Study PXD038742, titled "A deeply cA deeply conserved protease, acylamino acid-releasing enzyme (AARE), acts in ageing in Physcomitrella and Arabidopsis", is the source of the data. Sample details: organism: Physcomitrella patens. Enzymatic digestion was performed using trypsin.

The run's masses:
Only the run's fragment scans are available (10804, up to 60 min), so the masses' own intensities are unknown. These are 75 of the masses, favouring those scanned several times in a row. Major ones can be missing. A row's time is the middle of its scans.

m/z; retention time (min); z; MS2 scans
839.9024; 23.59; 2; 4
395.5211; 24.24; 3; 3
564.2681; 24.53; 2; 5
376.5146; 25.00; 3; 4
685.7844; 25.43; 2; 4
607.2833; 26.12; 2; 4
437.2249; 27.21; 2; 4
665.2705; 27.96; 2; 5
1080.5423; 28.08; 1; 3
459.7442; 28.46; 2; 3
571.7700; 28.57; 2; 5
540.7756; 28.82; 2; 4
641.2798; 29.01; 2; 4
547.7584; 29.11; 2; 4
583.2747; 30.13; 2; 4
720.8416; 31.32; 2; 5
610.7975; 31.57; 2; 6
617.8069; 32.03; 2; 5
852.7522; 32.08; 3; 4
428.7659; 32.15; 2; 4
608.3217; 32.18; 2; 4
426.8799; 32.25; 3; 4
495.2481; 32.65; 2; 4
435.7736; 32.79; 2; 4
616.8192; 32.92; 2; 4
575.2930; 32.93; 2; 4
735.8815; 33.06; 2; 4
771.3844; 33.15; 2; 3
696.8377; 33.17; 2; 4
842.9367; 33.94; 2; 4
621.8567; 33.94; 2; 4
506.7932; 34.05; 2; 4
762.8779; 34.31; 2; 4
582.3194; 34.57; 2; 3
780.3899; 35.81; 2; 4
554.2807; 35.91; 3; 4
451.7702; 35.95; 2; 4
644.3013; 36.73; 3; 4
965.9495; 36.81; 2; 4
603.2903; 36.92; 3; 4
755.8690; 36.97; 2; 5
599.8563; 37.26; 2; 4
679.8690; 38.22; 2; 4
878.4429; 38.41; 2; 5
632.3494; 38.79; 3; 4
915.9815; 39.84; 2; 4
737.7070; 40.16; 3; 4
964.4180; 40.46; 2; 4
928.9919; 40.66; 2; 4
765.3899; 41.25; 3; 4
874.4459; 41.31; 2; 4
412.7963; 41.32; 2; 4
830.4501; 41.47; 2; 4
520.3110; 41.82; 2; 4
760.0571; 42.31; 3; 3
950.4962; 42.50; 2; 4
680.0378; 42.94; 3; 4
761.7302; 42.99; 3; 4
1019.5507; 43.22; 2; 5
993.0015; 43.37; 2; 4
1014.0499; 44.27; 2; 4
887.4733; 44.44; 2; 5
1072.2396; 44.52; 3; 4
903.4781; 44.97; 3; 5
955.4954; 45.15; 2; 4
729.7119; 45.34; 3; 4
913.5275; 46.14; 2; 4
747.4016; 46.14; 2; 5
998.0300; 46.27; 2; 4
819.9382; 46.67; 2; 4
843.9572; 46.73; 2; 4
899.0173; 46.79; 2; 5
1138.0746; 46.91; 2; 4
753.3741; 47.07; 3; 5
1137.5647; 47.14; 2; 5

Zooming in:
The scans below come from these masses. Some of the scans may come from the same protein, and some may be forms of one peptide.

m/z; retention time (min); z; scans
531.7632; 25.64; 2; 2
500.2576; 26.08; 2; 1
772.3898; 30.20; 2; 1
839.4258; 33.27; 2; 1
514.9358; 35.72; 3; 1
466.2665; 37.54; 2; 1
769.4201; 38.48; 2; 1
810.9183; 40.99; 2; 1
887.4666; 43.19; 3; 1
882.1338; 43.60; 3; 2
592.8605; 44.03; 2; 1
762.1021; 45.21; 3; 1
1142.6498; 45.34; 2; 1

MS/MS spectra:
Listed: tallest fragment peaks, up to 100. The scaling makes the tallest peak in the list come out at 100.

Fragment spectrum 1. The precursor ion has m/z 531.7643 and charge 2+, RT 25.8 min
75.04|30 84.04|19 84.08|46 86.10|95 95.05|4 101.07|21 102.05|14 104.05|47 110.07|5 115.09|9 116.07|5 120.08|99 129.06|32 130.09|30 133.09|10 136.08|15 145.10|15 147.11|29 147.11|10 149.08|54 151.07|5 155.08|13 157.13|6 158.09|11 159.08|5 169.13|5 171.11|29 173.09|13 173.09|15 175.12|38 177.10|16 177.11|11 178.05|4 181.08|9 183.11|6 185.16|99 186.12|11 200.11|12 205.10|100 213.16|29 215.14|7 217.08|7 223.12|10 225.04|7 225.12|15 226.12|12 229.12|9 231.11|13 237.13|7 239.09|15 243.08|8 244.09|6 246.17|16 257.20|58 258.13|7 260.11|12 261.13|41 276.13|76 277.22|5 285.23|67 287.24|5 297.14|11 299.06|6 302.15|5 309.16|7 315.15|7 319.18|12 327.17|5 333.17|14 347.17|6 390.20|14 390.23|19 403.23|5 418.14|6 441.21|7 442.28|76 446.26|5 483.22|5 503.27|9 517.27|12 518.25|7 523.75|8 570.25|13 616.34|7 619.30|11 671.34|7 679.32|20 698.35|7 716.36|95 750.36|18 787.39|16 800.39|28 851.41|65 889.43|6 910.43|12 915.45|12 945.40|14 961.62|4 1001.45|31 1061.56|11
Fragment annotation:
147.11 → y1
390.20 → y3
518.25 → y4
619.30 → y5
716.36 → y6
787.39 → y7
915.45 → y9
205.10 → b2
276.13 → b3
347.17 → b4
698.35 → y6-H2O
258.13 → b3-H2O
177.10 → a2
319.18 → a4
309.16 → internal PTQ-H2O
327.17 → internal PTQ
441.21 → internal PTQN
570.25 → internal PTQNE
84.04 → E-H2O immonium
84.08 → K-NH3 immonium
102.05 → E immonium
120.08 → F immonium
Likeliest peptide: FGAAPTQNEK
Probability: 0.99

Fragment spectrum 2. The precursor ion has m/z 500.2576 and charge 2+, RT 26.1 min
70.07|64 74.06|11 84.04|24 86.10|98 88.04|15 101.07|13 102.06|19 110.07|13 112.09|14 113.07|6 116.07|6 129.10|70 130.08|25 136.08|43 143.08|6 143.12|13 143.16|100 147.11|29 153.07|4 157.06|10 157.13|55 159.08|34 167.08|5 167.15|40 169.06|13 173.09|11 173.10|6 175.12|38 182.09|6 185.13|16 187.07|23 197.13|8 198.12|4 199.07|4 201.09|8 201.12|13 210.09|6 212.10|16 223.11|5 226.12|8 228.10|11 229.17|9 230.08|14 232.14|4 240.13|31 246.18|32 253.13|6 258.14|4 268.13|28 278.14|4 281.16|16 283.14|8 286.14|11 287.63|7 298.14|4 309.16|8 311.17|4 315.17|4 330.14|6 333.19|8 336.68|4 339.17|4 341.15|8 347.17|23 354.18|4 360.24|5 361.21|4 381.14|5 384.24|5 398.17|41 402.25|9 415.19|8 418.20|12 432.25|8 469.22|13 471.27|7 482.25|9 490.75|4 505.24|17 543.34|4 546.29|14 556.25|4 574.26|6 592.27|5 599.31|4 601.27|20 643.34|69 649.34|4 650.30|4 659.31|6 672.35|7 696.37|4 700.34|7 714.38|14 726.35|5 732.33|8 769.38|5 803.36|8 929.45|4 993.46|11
Fragment annotation:
147.11 → y1
246.18 → y2
361.21 → y3
432.25 → y4
546.29 → y5
643.34 → y6
714.38 → y7
187.07 → b2
286.14 → b3
129.10 → y1-H2O
696.37 → y7-H2O
169.06 → b2-H2O
268.13 → b3-H2O
339.17 → b4-H2O
102.06 → a1
258.14 → a3
283.14 → internal APN
354.18 → internal APNA
398.17 → internal PNAD
70.07 → P immonium
84.04 → E-H2O immonium
88.04 → D immonium
Likeliest peptide: EGVAPNADVK
Probability: 0.99

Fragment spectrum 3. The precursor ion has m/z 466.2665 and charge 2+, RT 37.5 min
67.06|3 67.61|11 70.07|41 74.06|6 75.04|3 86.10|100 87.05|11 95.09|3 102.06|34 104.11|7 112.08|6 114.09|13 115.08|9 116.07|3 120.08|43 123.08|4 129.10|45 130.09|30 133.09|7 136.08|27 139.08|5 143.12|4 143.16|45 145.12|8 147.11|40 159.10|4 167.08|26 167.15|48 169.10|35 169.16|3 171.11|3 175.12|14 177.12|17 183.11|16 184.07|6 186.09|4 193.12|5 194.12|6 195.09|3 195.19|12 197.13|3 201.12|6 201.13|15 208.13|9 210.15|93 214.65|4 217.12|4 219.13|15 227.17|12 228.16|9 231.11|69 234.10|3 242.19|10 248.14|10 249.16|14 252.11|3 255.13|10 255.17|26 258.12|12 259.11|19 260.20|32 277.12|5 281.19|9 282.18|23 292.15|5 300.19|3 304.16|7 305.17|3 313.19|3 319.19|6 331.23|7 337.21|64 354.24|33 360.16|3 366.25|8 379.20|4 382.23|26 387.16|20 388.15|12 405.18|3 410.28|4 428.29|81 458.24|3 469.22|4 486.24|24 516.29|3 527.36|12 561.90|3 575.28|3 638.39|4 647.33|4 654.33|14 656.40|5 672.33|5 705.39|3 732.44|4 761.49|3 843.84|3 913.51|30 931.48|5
Fragment annotation:
147.11 → y1
260.20 → y2
331.23 → y3
428.29 → y4
214.65 → y4++
527.36 → y5
656.40 → y6
405.18 → b3
672.33 → b6
129.10 → y1-H2O
130.09 → y1-NH3
242.19 → y2-H2O
410.28 → y4-H2O
638.39 → y6-H2O
258.12 → b2-H2O
259.11 → b2-NH3
387.16 → b3-H2O
388.15 → b3-NH3
486.24 → b4-H2O
654.33 → b6-H2O
248.14 → a2
282.18 → internal PAL
70.07 → P immonium
86.10 → L/I immonium
102.06 → E immonium
120.08 → F immonium
Likeliest peptide: QFEVPALK
Probability: 0.99

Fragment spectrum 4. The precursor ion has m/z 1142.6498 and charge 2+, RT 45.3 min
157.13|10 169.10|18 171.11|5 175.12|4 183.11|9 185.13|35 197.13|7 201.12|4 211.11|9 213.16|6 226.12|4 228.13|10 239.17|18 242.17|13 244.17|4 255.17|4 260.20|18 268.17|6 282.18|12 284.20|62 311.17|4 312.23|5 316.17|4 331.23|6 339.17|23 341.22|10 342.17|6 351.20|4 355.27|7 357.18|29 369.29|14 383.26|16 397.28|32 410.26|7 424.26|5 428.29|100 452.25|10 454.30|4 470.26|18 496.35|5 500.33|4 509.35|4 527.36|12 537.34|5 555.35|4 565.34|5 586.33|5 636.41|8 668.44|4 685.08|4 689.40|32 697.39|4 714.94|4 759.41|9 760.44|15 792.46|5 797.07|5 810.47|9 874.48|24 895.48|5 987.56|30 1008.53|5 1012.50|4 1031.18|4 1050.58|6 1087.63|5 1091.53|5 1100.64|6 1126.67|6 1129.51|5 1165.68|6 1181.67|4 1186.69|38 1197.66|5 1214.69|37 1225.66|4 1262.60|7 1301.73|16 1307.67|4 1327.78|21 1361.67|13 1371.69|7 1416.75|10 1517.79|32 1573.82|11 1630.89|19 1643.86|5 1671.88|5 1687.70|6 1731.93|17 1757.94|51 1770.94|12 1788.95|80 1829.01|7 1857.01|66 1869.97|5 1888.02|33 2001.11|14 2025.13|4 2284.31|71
Against scan 3, this peptide measures about 1352.77 Da heavier. Shared peaks include that scan's y2, y3, y4 and y5. Moved by the same mass: scan 3's b3 to 1757.94 (b16 here).
Fragment annotation:
260.20 → y2
331.23 → y3
428.29 → y4
527.36 → y5
1087.63 → y9
1186.69 → y10
1301.73 → y11
1416.75 → y12
1517.79 → y13
1630.89 → y14
1731.93 → y15
1788.95 → y16
1888.02 → y17
2001.11 → y18
1050.58 → y19++
185.13 → b2
284.20 → b3
397.28 → b4
496.35 → b5
1757.94 → b16
1857.01 → b17
1770.94 → y16-H2O
636.41 → b7-H2O
157.13 → a2
369.29 → a4
1829.01 → a17
169.10 → internal PA
171.11 → internal AV
197.13 → internal VP
213.16 → internal VL
268.17 → internal VPA
282.18 → internal PAL
312.23 → internal VLV
383.26 → internal AVLV
Likeliest peptide: IAVLVGTITDDVRQFEVPALK
Probability: 0.99

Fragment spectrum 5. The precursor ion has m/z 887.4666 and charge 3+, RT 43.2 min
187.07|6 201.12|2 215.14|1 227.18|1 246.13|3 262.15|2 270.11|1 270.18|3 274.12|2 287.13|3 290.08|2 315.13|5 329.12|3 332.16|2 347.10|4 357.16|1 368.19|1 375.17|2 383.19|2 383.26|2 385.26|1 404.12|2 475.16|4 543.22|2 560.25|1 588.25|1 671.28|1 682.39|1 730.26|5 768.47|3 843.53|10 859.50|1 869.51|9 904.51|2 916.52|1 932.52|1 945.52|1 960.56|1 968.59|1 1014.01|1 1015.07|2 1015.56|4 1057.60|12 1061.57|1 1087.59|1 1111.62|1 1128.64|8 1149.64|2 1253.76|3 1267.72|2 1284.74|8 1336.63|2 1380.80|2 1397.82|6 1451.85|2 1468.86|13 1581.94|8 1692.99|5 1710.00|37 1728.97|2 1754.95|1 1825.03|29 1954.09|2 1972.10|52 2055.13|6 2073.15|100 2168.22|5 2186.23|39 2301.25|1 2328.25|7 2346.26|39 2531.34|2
Fragment annotation:
859.50 → y8
960.56 → y9
1057.60 → y10
1128.64 → y11
1284.74 → y12
1397.82 → y13
1468.86 → y14
1581.94 → y15
1710.00 → y16
1825.03 → y17
1972.10 → y18
2073.15 → y19
2186.23 → y20
2346.26 → y21
315.13 → b4
475.16 → b5
588.25 → b6
1111.62 → y11-NH3
1267.72 → y12-NH3
1380.80 → y13-NH3
1692.99 → y16-NH3
904.51 → y17-NH3++
1954.09 → y18-H2O
2055.13 → y19-H2O
2168.22 → y20-H2O
2328.25 → y21-H2O
671.28 → b7-H2O
287.13 → a4
560.25 → a6
187.07 → internal GE
201.12 → internal TV
215.14 → internal LT
227.18 → internal LL
246.13 → internal C(cam)L-CO
274.12 → internal C(cam)L
290.08 → internal EC(cam)
347.10 → internal GEC(cam)
357.16 → internal C(cam)LT-H2O
375.17 → internal C(cam)LT
404.12 → internal GGEC(cam)
Likeliest peptide: AGGEC(cam)LTFDQLALRAPTGSNTVLLR
Probability: 0.99

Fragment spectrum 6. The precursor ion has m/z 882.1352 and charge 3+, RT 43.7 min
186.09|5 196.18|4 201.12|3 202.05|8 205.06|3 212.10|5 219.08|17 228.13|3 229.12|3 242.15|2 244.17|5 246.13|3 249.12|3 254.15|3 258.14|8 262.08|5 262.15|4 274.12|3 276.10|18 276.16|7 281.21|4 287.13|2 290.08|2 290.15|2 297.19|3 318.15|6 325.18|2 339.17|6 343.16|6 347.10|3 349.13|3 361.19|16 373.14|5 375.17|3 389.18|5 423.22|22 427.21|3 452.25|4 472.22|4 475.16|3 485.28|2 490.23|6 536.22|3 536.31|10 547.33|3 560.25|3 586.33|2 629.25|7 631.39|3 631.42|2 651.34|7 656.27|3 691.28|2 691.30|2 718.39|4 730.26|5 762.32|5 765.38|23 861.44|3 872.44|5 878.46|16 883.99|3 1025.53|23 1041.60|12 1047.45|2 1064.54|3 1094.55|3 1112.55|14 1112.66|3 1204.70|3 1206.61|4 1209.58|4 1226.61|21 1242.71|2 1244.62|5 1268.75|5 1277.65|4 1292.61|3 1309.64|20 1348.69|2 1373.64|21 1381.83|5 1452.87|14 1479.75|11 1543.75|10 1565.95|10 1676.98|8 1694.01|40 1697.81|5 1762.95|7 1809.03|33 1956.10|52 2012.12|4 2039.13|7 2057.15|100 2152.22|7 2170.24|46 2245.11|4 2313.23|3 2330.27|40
Fragment annotation:
1041.60 → y10
1268.75 → y12
1381.83 → y13
1452.87 → y14
1565.95 → y15
1694.01 → y16
1809.03 → y17
1956.10 → y18
2057.15 → y19
2170.24 → y20
2330.27 → y21
186.09 → b3
475.16 → b5
1676.98 → y16-NH3
2039.13 → y19-H2O
2152.22 → y20-H2O
2313.23 → y21-NH3
201.12 → internal TV
242.15 → internal QL
246.13 → internal C(cam)L-CO
249.12 → internal TF
262.08 → internal EC(cam)-CO
274.12 → internal C(cam)L
287.13 → internal ANT
290.08 → internal EC(cam)
347.10 → internal GEC(cam)
375.17 → internal C(cam)LT
Likeliest peptide: AGGEC(cam)LTFDQLALRAPTGANTVLLR
Probability: 0.99
Apparently also in the isolation window: AM(ox)GIM(ox)NSFINDIFEK (2+, m/z 881.41): b2 219.08, b3 276.10, y2 276.16, b4 389.18, y3 423.22, b5 536.22, y4 536.31, y5 651.34, y6 765.38, y7 878.46, y8 1025.53, y10 1226.61, y11 1373.64, y13 1543.75

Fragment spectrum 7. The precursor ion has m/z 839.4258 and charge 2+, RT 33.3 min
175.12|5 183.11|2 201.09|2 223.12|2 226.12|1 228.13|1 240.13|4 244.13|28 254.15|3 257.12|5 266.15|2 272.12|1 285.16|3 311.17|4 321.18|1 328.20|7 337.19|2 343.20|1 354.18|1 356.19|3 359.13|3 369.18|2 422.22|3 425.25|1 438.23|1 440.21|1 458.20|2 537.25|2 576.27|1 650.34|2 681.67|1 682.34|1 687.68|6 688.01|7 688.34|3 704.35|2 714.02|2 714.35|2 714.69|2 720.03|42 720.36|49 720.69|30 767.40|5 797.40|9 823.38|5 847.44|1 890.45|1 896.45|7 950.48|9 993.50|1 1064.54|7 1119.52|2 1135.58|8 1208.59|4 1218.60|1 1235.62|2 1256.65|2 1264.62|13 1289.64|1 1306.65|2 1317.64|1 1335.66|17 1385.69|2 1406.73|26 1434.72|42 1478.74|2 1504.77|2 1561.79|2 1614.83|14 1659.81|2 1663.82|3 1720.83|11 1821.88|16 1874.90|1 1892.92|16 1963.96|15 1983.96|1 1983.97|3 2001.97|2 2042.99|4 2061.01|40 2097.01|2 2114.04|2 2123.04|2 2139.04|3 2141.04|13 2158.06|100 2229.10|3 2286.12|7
Fragment annotation:
244.13 → y3
343.20 → y4
767.40 → b7
896.45 → b8
993.50 → b9
1064.54 → b10
1135.58 → b11
1264.62 → b12
1335.66 → b13
1434.72 → b14
226.12 → y3-H2O
440.21 → b8-NH3++
1317.64 → b13-H2O
1406.73 → a14
Likeliest peptide: IERPVGDEPAAEAVPGA
Probability: 0.99

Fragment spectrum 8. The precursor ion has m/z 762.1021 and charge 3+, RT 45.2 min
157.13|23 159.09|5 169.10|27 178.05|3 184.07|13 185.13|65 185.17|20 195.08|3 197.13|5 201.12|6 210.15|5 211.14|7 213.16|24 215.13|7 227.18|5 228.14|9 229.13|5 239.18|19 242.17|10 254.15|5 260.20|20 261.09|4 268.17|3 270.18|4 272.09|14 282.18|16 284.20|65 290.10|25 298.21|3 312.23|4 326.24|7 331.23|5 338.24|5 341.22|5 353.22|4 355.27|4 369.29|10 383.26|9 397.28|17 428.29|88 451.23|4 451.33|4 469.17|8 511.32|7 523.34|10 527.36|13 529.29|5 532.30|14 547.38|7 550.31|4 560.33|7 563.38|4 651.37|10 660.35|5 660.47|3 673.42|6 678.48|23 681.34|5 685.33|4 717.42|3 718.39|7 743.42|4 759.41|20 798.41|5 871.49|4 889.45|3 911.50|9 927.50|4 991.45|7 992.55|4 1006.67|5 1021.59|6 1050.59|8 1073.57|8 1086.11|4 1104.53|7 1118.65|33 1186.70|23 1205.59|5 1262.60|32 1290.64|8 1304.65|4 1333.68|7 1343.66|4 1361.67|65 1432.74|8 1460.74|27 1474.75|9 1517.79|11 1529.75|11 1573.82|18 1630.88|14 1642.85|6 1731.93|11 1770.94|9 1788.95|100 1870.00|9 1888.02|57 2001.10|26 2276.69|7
The same neutral mass as scan 4, in a different charge state and at about the same time. Recurring here: that scan's y10, y13, y14, y15, y16, y17, y18 and y19++.
Fragment annotation:
260.20 → y2
331.23 → y3
428.29 → y4
527.36 → y5
1186.70 → y10
651.37 → y11++
1517.79 → y13
759.41 → y13++
1630.88 → y14
1731.93 → y15
1788.95 → y16
1888.02 → y17
2001.10 → y18
1050.59 → y19++
1086.11 → y20++
185.13 → b2
284.20 → b3
397.28 → b4
1770.94 → y16-H2O
1870.00 → y17-H2O
992.55 → y18-NH3++
157.13 → a2
369.29 → a4
169.10 → internal PA
185.17 → internal VL-CO
197.13 → internal VP
213.16 → internal VL
268.17 → internal VPA
270.18 → internal LVG
282.18 → internal PAL
312.23 → internal VLV
383.26 → internal AVLV
Likeliest peptide: IAVLVGTITDDVRQFEVPALK
Probability: 0.99

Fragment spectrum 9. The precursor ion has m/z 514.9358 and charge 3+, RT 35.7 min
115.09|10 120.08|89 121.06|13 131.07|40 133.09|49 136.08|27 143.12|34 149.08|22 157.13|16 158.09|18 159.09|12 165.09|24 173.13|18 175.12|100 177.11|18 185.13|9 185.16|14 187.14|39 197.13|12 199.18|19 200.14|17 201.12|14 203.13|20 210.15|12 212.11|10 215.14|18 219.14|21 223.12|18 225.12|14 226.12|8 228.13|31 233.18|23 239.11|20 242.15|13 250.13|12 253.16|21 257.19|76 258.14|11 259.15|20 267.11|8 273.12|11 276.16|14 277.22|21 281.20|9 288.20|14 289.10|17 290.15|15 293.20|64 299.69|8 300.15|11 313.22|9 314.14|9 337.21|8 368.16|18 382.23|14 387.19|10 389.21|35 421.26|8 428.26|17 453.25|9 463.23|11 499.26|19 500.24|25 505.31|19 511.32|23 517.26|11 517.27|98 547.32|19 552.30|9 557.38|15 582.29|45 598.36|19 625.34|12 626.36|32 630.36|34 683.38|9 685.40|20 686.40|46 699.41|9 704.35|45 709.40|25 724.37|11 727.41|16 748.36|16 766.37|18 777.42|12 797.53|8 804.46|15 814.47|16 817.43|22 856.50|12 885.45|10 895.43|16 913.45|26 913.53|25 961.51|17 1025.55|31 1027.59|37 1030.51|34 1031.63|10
Fragment annotation:
175.12 → y1
290.15 → y2
389.21 → y3
517.27 → y4
630.36 → y5
777.42 → y6
961.51 → y8
215.14 → b2
453.25 → b4
582.29 → b5
766.37 → b7
913.45 → b8
158.09 → y1-NH3
273.12 → y2-NH3
499.26 → y4-H2O
500.24 → y4-NH3
250.13 → y4-H2O++
197.13 → b2-H2O
748.36 → b7-H2O
895.43 → b8-H2O
187.14 → a2
885.45 → a8
314.14 → internal EPS
368.16 → internal THE
120.08 → F immonium
Likeliest peptide: TLTHEPSFIQVDR
Probability: 0.99

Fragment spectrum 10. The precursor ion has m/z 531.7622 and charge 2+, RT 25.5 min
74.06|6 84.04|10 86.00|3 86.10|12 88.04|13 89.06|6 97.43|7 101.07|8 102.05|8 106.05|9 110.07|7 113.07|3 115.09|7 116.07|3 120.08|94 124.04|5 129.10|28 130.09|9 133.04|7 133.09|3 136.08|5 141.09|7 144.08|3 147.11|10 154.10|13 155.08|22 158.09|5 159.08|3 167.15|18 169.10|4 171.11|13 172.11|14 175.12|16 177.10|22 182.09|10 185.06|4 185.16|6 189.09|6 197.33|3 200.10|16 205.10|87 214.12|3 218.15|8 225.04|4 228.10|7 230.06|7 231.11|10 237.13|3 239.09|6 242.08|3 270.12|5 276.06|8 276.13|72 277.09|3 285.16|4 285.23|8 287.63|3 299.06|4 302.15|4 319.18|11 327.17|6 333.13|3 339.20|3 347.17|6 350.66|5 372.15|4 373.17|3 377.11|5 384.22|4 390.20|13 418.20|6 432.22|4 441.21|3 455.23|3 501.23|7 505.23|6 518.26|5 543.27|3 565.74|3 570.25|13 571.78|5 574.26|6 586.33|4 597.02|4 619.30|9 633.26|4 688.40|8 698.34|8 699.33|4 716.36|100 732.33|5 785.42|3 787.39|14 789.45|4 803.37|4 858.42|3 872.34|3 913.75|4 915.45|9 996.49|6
The same precursor as scan 1 and at about the same time. The peaks in common include scan 1's b4, y1, y3, y4, y5, y6, y7 and y9.
Fragment annotation:
147.11 → y1
390.20 → y3
518.26 → y4
619.30 → y5
716.36 → y6
787.39 → y7
858.42 → y8
915.45 → y9
205.10 → b2
276.13 → b3
347.17 → b4
129.10 → y1-H2O
130.09 → y1-NH3
373.17 → y3-NH3
501.23 → y4-NH3
698.34 → y6-H2O
699.33 → y6-NH3
177.10 → a2
319.18 → a4
169.10 → internal AP
200.10 → internal GAA
327.17 → internal PTQ
441.21 → internal PTQN
570.25 → internal PTQNE
74.06 → T immonium
84.04 → E-H2O immonium
101.07 → Q immonium
102.05 → E immonium
120.08 → F immonium
Likeliest peptide: FGAAPTQNEK
Probability: 0.99

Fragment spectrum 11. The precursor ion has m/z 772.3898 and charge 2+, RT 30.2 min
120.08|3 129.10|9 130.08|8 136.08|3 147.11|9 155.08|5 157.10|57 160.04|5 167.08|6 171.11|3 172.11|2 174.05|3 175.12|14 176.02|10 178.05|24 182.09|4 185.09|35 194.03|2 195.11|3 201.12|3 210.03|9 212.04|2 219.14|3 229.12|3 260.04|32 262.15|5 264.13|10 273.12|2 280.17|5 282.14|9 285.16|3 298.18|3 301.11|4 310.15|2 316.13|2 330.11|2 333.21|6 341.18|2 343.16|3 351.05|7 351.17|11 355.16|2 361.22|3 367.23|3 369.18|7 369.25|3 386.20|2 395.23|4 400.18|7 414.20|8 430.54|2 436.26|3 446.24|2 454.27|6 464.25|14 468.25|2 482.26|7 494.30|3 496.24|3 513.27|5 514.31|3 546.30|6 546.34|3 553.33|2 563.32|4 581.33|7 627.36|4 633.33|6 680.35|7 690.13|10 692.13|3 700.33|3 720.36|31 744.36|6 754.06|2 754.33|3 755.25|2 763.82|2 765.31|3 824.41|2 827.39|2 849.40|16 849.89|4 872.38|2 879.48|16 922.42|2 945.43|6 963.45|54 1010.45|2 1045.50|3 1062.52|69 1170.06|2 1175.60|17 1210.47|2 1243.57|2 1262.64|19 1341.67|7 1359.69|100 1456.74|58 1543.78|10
Fragment annotation:
175.12 → y1
262.15 → y2
361.22 → y3
546.30 → y5
633.33 → y6
720.36 → y7
849.40 → y8
963.45 → y9
1062.52 → y10
1175.60 → y11
1262.64 → y12
1359.69 → y13
680.35 → y13++
1456.74 → y14
185.09 → b2
282.14 → b3
369.18 → b4
482.26 → b5
581.33 → b6
824.41 → b8
1045.50 → y10-NH3
1341.67 → y13-H2O
167.08 → b2-H2O
264.13 → b3-H2O
351.17 → b4-H2O
464.25 → b5-H2O
563.32 → b6-H2O
157.10 → a2
341.18 → a4
454.27 → a5
553.33 → a6
195.11 → internal PP
201.12 → internal SI
273.12 → internal SGQ
280.17 → internal PSI-H2O
285.16 → internal GQV
298.18 → internal PSI
343.16 → internal VNE
395.23 → internal PPSI
494.30 → internal PPSIV
Likeliest peptide: SPPSIVNESSGQVSR
Probability: 0.99

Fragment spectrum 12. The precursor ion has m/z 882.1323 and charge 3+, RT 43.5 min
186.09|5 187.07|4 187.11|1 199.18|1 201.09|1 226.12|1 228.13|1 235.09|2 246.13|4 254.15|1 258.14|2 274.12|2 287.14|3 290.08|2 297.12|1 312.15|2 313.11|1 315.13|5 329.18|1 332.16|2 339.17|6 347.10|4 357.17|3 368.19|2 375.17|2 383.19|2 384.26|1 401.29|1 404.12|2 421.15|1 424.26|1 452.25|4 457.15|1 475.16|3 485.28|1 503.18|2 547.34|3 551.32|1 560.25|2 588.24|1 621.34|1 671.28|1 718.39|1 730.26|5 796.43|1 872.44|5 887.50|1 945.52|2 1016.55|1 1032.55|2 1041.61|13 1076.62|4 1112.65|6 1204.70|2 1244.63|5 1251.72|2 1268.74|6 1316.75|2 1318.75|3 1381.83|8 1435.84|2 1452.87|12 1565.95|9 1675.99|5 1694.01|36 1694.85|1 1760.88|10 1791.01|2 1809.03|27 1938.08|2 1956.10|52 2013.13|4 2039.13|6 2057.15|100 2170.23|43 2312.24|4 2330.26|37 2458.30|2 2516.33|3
The same precursor as scan 6 and at about the same time. Shared peaks include scan 6's y14, y15, y16, y17, y18, y19, y20 and y21.
Fragment annotation:
401.29 → y3
1041.61 → y10
1112.65 → y11
1268.74 → y12
1381.83 → y13
1452.87 → y14
1565.95 → y15
1694.01 → y16
1809.03 → y17
1956.10 → y18
2057.15 → y19
2170.23 → y20
2330.26 → y21
2516.33 → y23
186.09 → b3
315.13 → b4
475.16 → b5
588.24 → b6
384.26 → y3-NH3
1251.72 → y12-NH3
1435.84 → y14-NH3
1675.99 → y16-H2O
1791.01 → y17-H2O
1938.08 → y18-H2O
2039.13 → y19-H2O
1076.62 → y20-H2O++
2312.24 → y21-H2O
297.12 → b4-H2O
457.15 → b5-H2O
671.28 → b7-H2O
287.14 → a4
560.25 → a6
187.07 → internal GE
246.13 → internal C(cam)L-CO
274.12 → internal C(cam)L
290.08 → internal EC(cam)
347.10 → internal GEC(cam)
375.17 → internal C(cam)LT
404.12 → internal GGEC(cam)
Likeliest peptide: AGGEC(cam)LTFDQLALRAPTGANTVLLR
Probability: 0.99

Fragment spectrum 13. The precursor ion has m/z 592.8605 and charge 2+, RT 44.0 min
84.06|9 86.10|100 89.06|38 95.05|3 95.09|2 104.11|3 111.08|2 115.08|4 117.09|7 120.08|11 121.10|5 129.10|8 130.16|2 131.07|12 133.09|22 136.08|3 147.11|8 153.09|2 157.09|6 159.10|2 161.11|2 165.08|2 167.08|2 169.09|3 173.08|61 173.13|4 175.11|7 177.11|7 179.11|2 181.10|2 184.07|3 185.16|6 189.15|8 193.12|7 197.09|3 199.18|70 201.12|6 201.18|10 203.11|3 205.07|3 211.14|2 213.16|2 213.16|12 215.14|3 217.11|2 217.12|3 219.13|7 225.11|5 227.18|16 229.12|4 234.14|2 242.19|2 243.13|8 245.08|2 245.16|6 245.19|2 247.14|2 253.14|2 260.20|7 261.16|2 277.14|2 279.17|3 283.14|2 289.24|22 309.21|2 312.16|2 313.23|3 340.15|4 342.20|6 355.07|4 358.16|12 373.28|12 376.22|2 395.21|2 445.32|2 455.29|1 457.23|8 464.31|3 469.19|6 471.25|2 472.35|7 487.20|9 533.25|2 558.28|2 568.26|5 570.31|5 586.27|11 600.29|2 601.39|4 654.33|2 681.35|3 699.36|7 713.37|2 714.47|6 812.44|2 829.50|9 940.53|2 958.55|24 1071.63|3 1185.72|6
Fragment annotation:
147.11 → y1
260.20 → y2
373.28 → y3
472.35 → y4
601.39 → y5
714.47 → y6
829.50 → y7
958.55 → y8
1071.63 → y9
227.18 → b2
471.25 → b4
713.37 → b6
812.44 → b7
129.10 → y1-H2O
242.19 → y2-H2O
940.53 → y8-H2O
199.18 → a2
340.15 → internal IED-H2O
342.20 → internal LEV
358.16 → internal IED
455.29 → internal LEVL
457.23 → internal DLEV
487.20 → internal EDLE
86.10 → L/I immonium
Likeliest peptide: LIEDLEVLLK
Probability: 0.99

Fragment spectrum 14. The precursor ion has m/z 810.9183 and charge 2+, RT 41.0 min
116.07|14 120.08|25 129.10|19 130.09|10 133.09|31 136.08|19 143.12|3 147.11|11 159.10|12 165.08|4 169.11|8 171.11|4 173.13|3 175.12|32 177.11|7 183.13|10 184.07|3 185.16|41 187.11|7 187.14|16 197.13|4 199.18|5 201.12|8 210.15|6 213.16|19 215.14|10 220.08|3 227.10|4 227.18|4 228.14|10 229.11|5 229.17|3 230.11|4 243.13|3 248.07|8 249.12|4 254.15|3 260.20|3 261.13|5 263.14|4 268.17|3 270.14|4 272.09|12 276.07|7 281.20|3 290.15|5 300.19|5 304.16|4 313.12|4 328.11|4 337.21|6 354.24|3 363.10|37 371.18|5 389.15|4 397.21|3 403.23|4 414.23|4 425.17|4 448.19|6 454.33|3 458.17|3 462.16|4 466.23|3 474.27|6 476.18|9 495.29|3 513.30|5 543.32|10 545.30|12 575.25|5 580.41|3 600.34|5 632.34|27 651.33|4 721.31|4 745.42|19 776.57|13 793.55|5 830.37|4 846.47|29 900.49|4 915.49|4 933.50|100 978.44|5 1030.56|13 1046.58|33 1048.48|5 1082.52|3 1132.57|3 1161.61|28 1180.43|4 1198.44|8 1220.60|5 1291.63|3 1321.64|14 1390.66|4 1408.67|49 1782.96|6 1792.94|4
Fragment annotation:
175.12 → y1
290.15 → y2
403.23 → y3
474.27 → y4
545.30 → y5
632.34 → y6
745.42 → y7
846.47 → y8
933.50 → y9
1046.58 → y10
1161.61 → y11
1321.64 → y12
1408.67 → y13
213.16 → b2
300.19 → b3
575.25 → b5
915.49 → y9-H2O
1390.66 → y13-H2O
185.16 → a2
173.13 → internal IS-CO
187.11 → internal VS
187.14 → internal TL-CO
197.13 → internal TL-H2O
201.12 → internal IS
215.14 → internal TL
220.08 → internal SC(cam)-CO
230.11 → internal SAA
248.07 → internal SC(cam)
276.07 → internal C(cam)D
363.10 → internal SC(cam)D
389.15 → internal C(cam)DI
462.16 → internal VSC(cam)D
476.18 → internal SC(cam)DI
Likeliest peptide: LVSC(cam)DISTLSAAIDR
Probability: 0.99

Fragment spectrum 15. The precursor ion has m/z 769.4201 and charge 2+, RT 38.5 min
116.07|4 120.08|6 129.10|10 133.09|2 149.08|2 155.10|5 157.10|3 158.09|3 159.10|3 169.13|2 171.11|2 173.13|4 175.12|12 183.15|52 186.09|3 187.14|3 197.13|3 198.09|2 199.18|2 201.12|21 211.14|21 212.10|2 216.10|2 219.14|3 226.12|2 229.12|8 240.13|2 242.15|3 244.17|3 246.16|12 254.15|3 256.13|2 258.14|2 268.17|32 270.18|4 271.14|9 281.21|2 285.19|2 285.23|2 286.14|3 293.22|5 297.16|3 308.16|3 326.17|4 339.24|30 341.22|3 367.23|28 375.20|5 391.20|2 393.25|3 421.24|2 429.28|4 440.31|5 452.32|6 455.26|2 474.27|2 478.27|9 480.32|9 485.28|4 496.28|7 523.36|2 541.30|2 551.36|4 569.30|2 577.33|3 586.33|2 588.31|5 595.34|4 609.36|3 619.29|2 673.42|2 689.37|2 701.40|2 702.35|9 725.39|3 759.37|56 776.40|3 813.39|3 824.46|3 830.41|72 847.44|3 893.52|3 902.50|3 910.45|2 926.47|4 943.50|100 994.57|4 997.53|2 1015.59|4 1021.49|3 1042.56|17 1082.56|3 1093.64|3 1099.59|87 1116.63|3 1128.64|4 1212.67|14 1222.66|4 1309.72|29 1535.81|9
Fragment annotation:
175.12 → y1
246.16 → y2
375.20 → y3
474.27 → y4
588.31 → y5
702.35 → y6
759.37 → y7
830.41 → y8
943.50 → y9
1042.56 → y10
1099.59 → y11
1212.67 → y12
1309.72 → y13
229.12 → b2
326.17 → b3
496.28 → b5
595.34 → b6
158.09 → y1-NH3
813.39 → y8-NH3
926.47 → y9-NH3
1082.56 → y11-NH3
308.16 → b3-H2O
421.24 → b4-H2O
478.27 → b5-H2O
577.33 → b6-H2O
201.12 → a2
129.10 → internal GV-CO
157.10 → internal GV
169.13 → internal VP-CO
171.11 → internal IG
183.15 → internal PI-CO
197.13 → internal VP
211.14 → internal PI
242.15 → internal LAG
268.17 → internal PIG
270.18 → internal IGV
341.22 → internal GVLA
367.23 → internal VPIG
480.32 → internal PIGVL
551.36 → internal PIGVLA
Likeliest peptide: EVPIGVLAGNNVEAR
Probability: 0.99

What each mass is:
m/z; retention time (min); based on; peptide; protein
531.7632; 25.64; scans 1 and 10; FGAAPTQNEK; EF-hand domain-containing protein (A0A2K1L344)
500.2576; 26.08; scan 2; EGVAPNADVK; EF-hand domain-containing protein (A0A2K1L344)
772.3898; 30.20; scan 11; SPPSIVNESSGQVSR; EF-hand domain-containing protein (A0A2K1L344)
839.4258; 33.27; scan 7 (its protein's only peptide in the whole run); IERPVGDEPAAEAVPGA; Small ribosomal subunit protein eS1 (A9SHV3) (rests on one peptide)
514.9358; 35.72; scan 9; TLTHEPSFIQVDR; EF-hand domain-containing protein (A0A2K1L344)
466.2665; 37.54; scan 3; QFEVPALK; Large ribosomal subunit protein uL15/eL18 domain-containing protein (A9RCW9)
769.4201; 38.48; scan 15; EVPIGVLAGNNVEAR; EF-hand domain-containing protein (A0A2K1L344)
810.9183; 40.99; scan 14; LVSC(cam)DISTLSAAIDR; EF-hand domain-containing protein (A0A2K1L344)
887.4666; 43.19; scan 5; AGGEC(cam)LTFDQLALRAPTGSNTVLLR; a variant or close relative of Large ribosomal subunit protein uL15/eL18 domain-containing protein (A9RCW9)
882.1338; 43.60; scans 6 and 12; AGGEC(cam)LTFDQLALRAPTGANTVLLR; Large ribosomal subunit protein uL15/eL18 domain-containing protein (A9RCW9)
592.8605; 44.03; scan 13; LIEDLEVLLK; EF-hand domain-containing protein (A0A2K1L344)
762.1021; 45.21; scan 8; IAVLVGTITDDVRQFEVPALK; Large ribosomal subunit protein uL15/eL18 domain-containing protein (A9RCW9)
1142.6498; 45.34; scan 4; IAVLVGTITDDVRQFEVPALK; Large ribosomal subunit protein uL15/eL18 domain-containing protein (A9RCW9)

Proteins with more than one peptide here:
- Scans 1, 2, 9, 10, 11, 13, 14 and 15: 7 peptides of EF-hand domain-containing protein (LOC112278942, A0A2K1L344, Physcomitrium patens). These scans cover residues 113-127, 149-163, 187-196, 548-560, 591-605, 615-624 and 707-716 of its 857 residues.
- Scans 3, 4, 5, 6, 8 and 12: 4 peptides of Large ribosomal subunit protein uL15/eL18 domain-containing protein (LOC112285189, A9RCW9, Physcomitrium patens) or of its close relatives.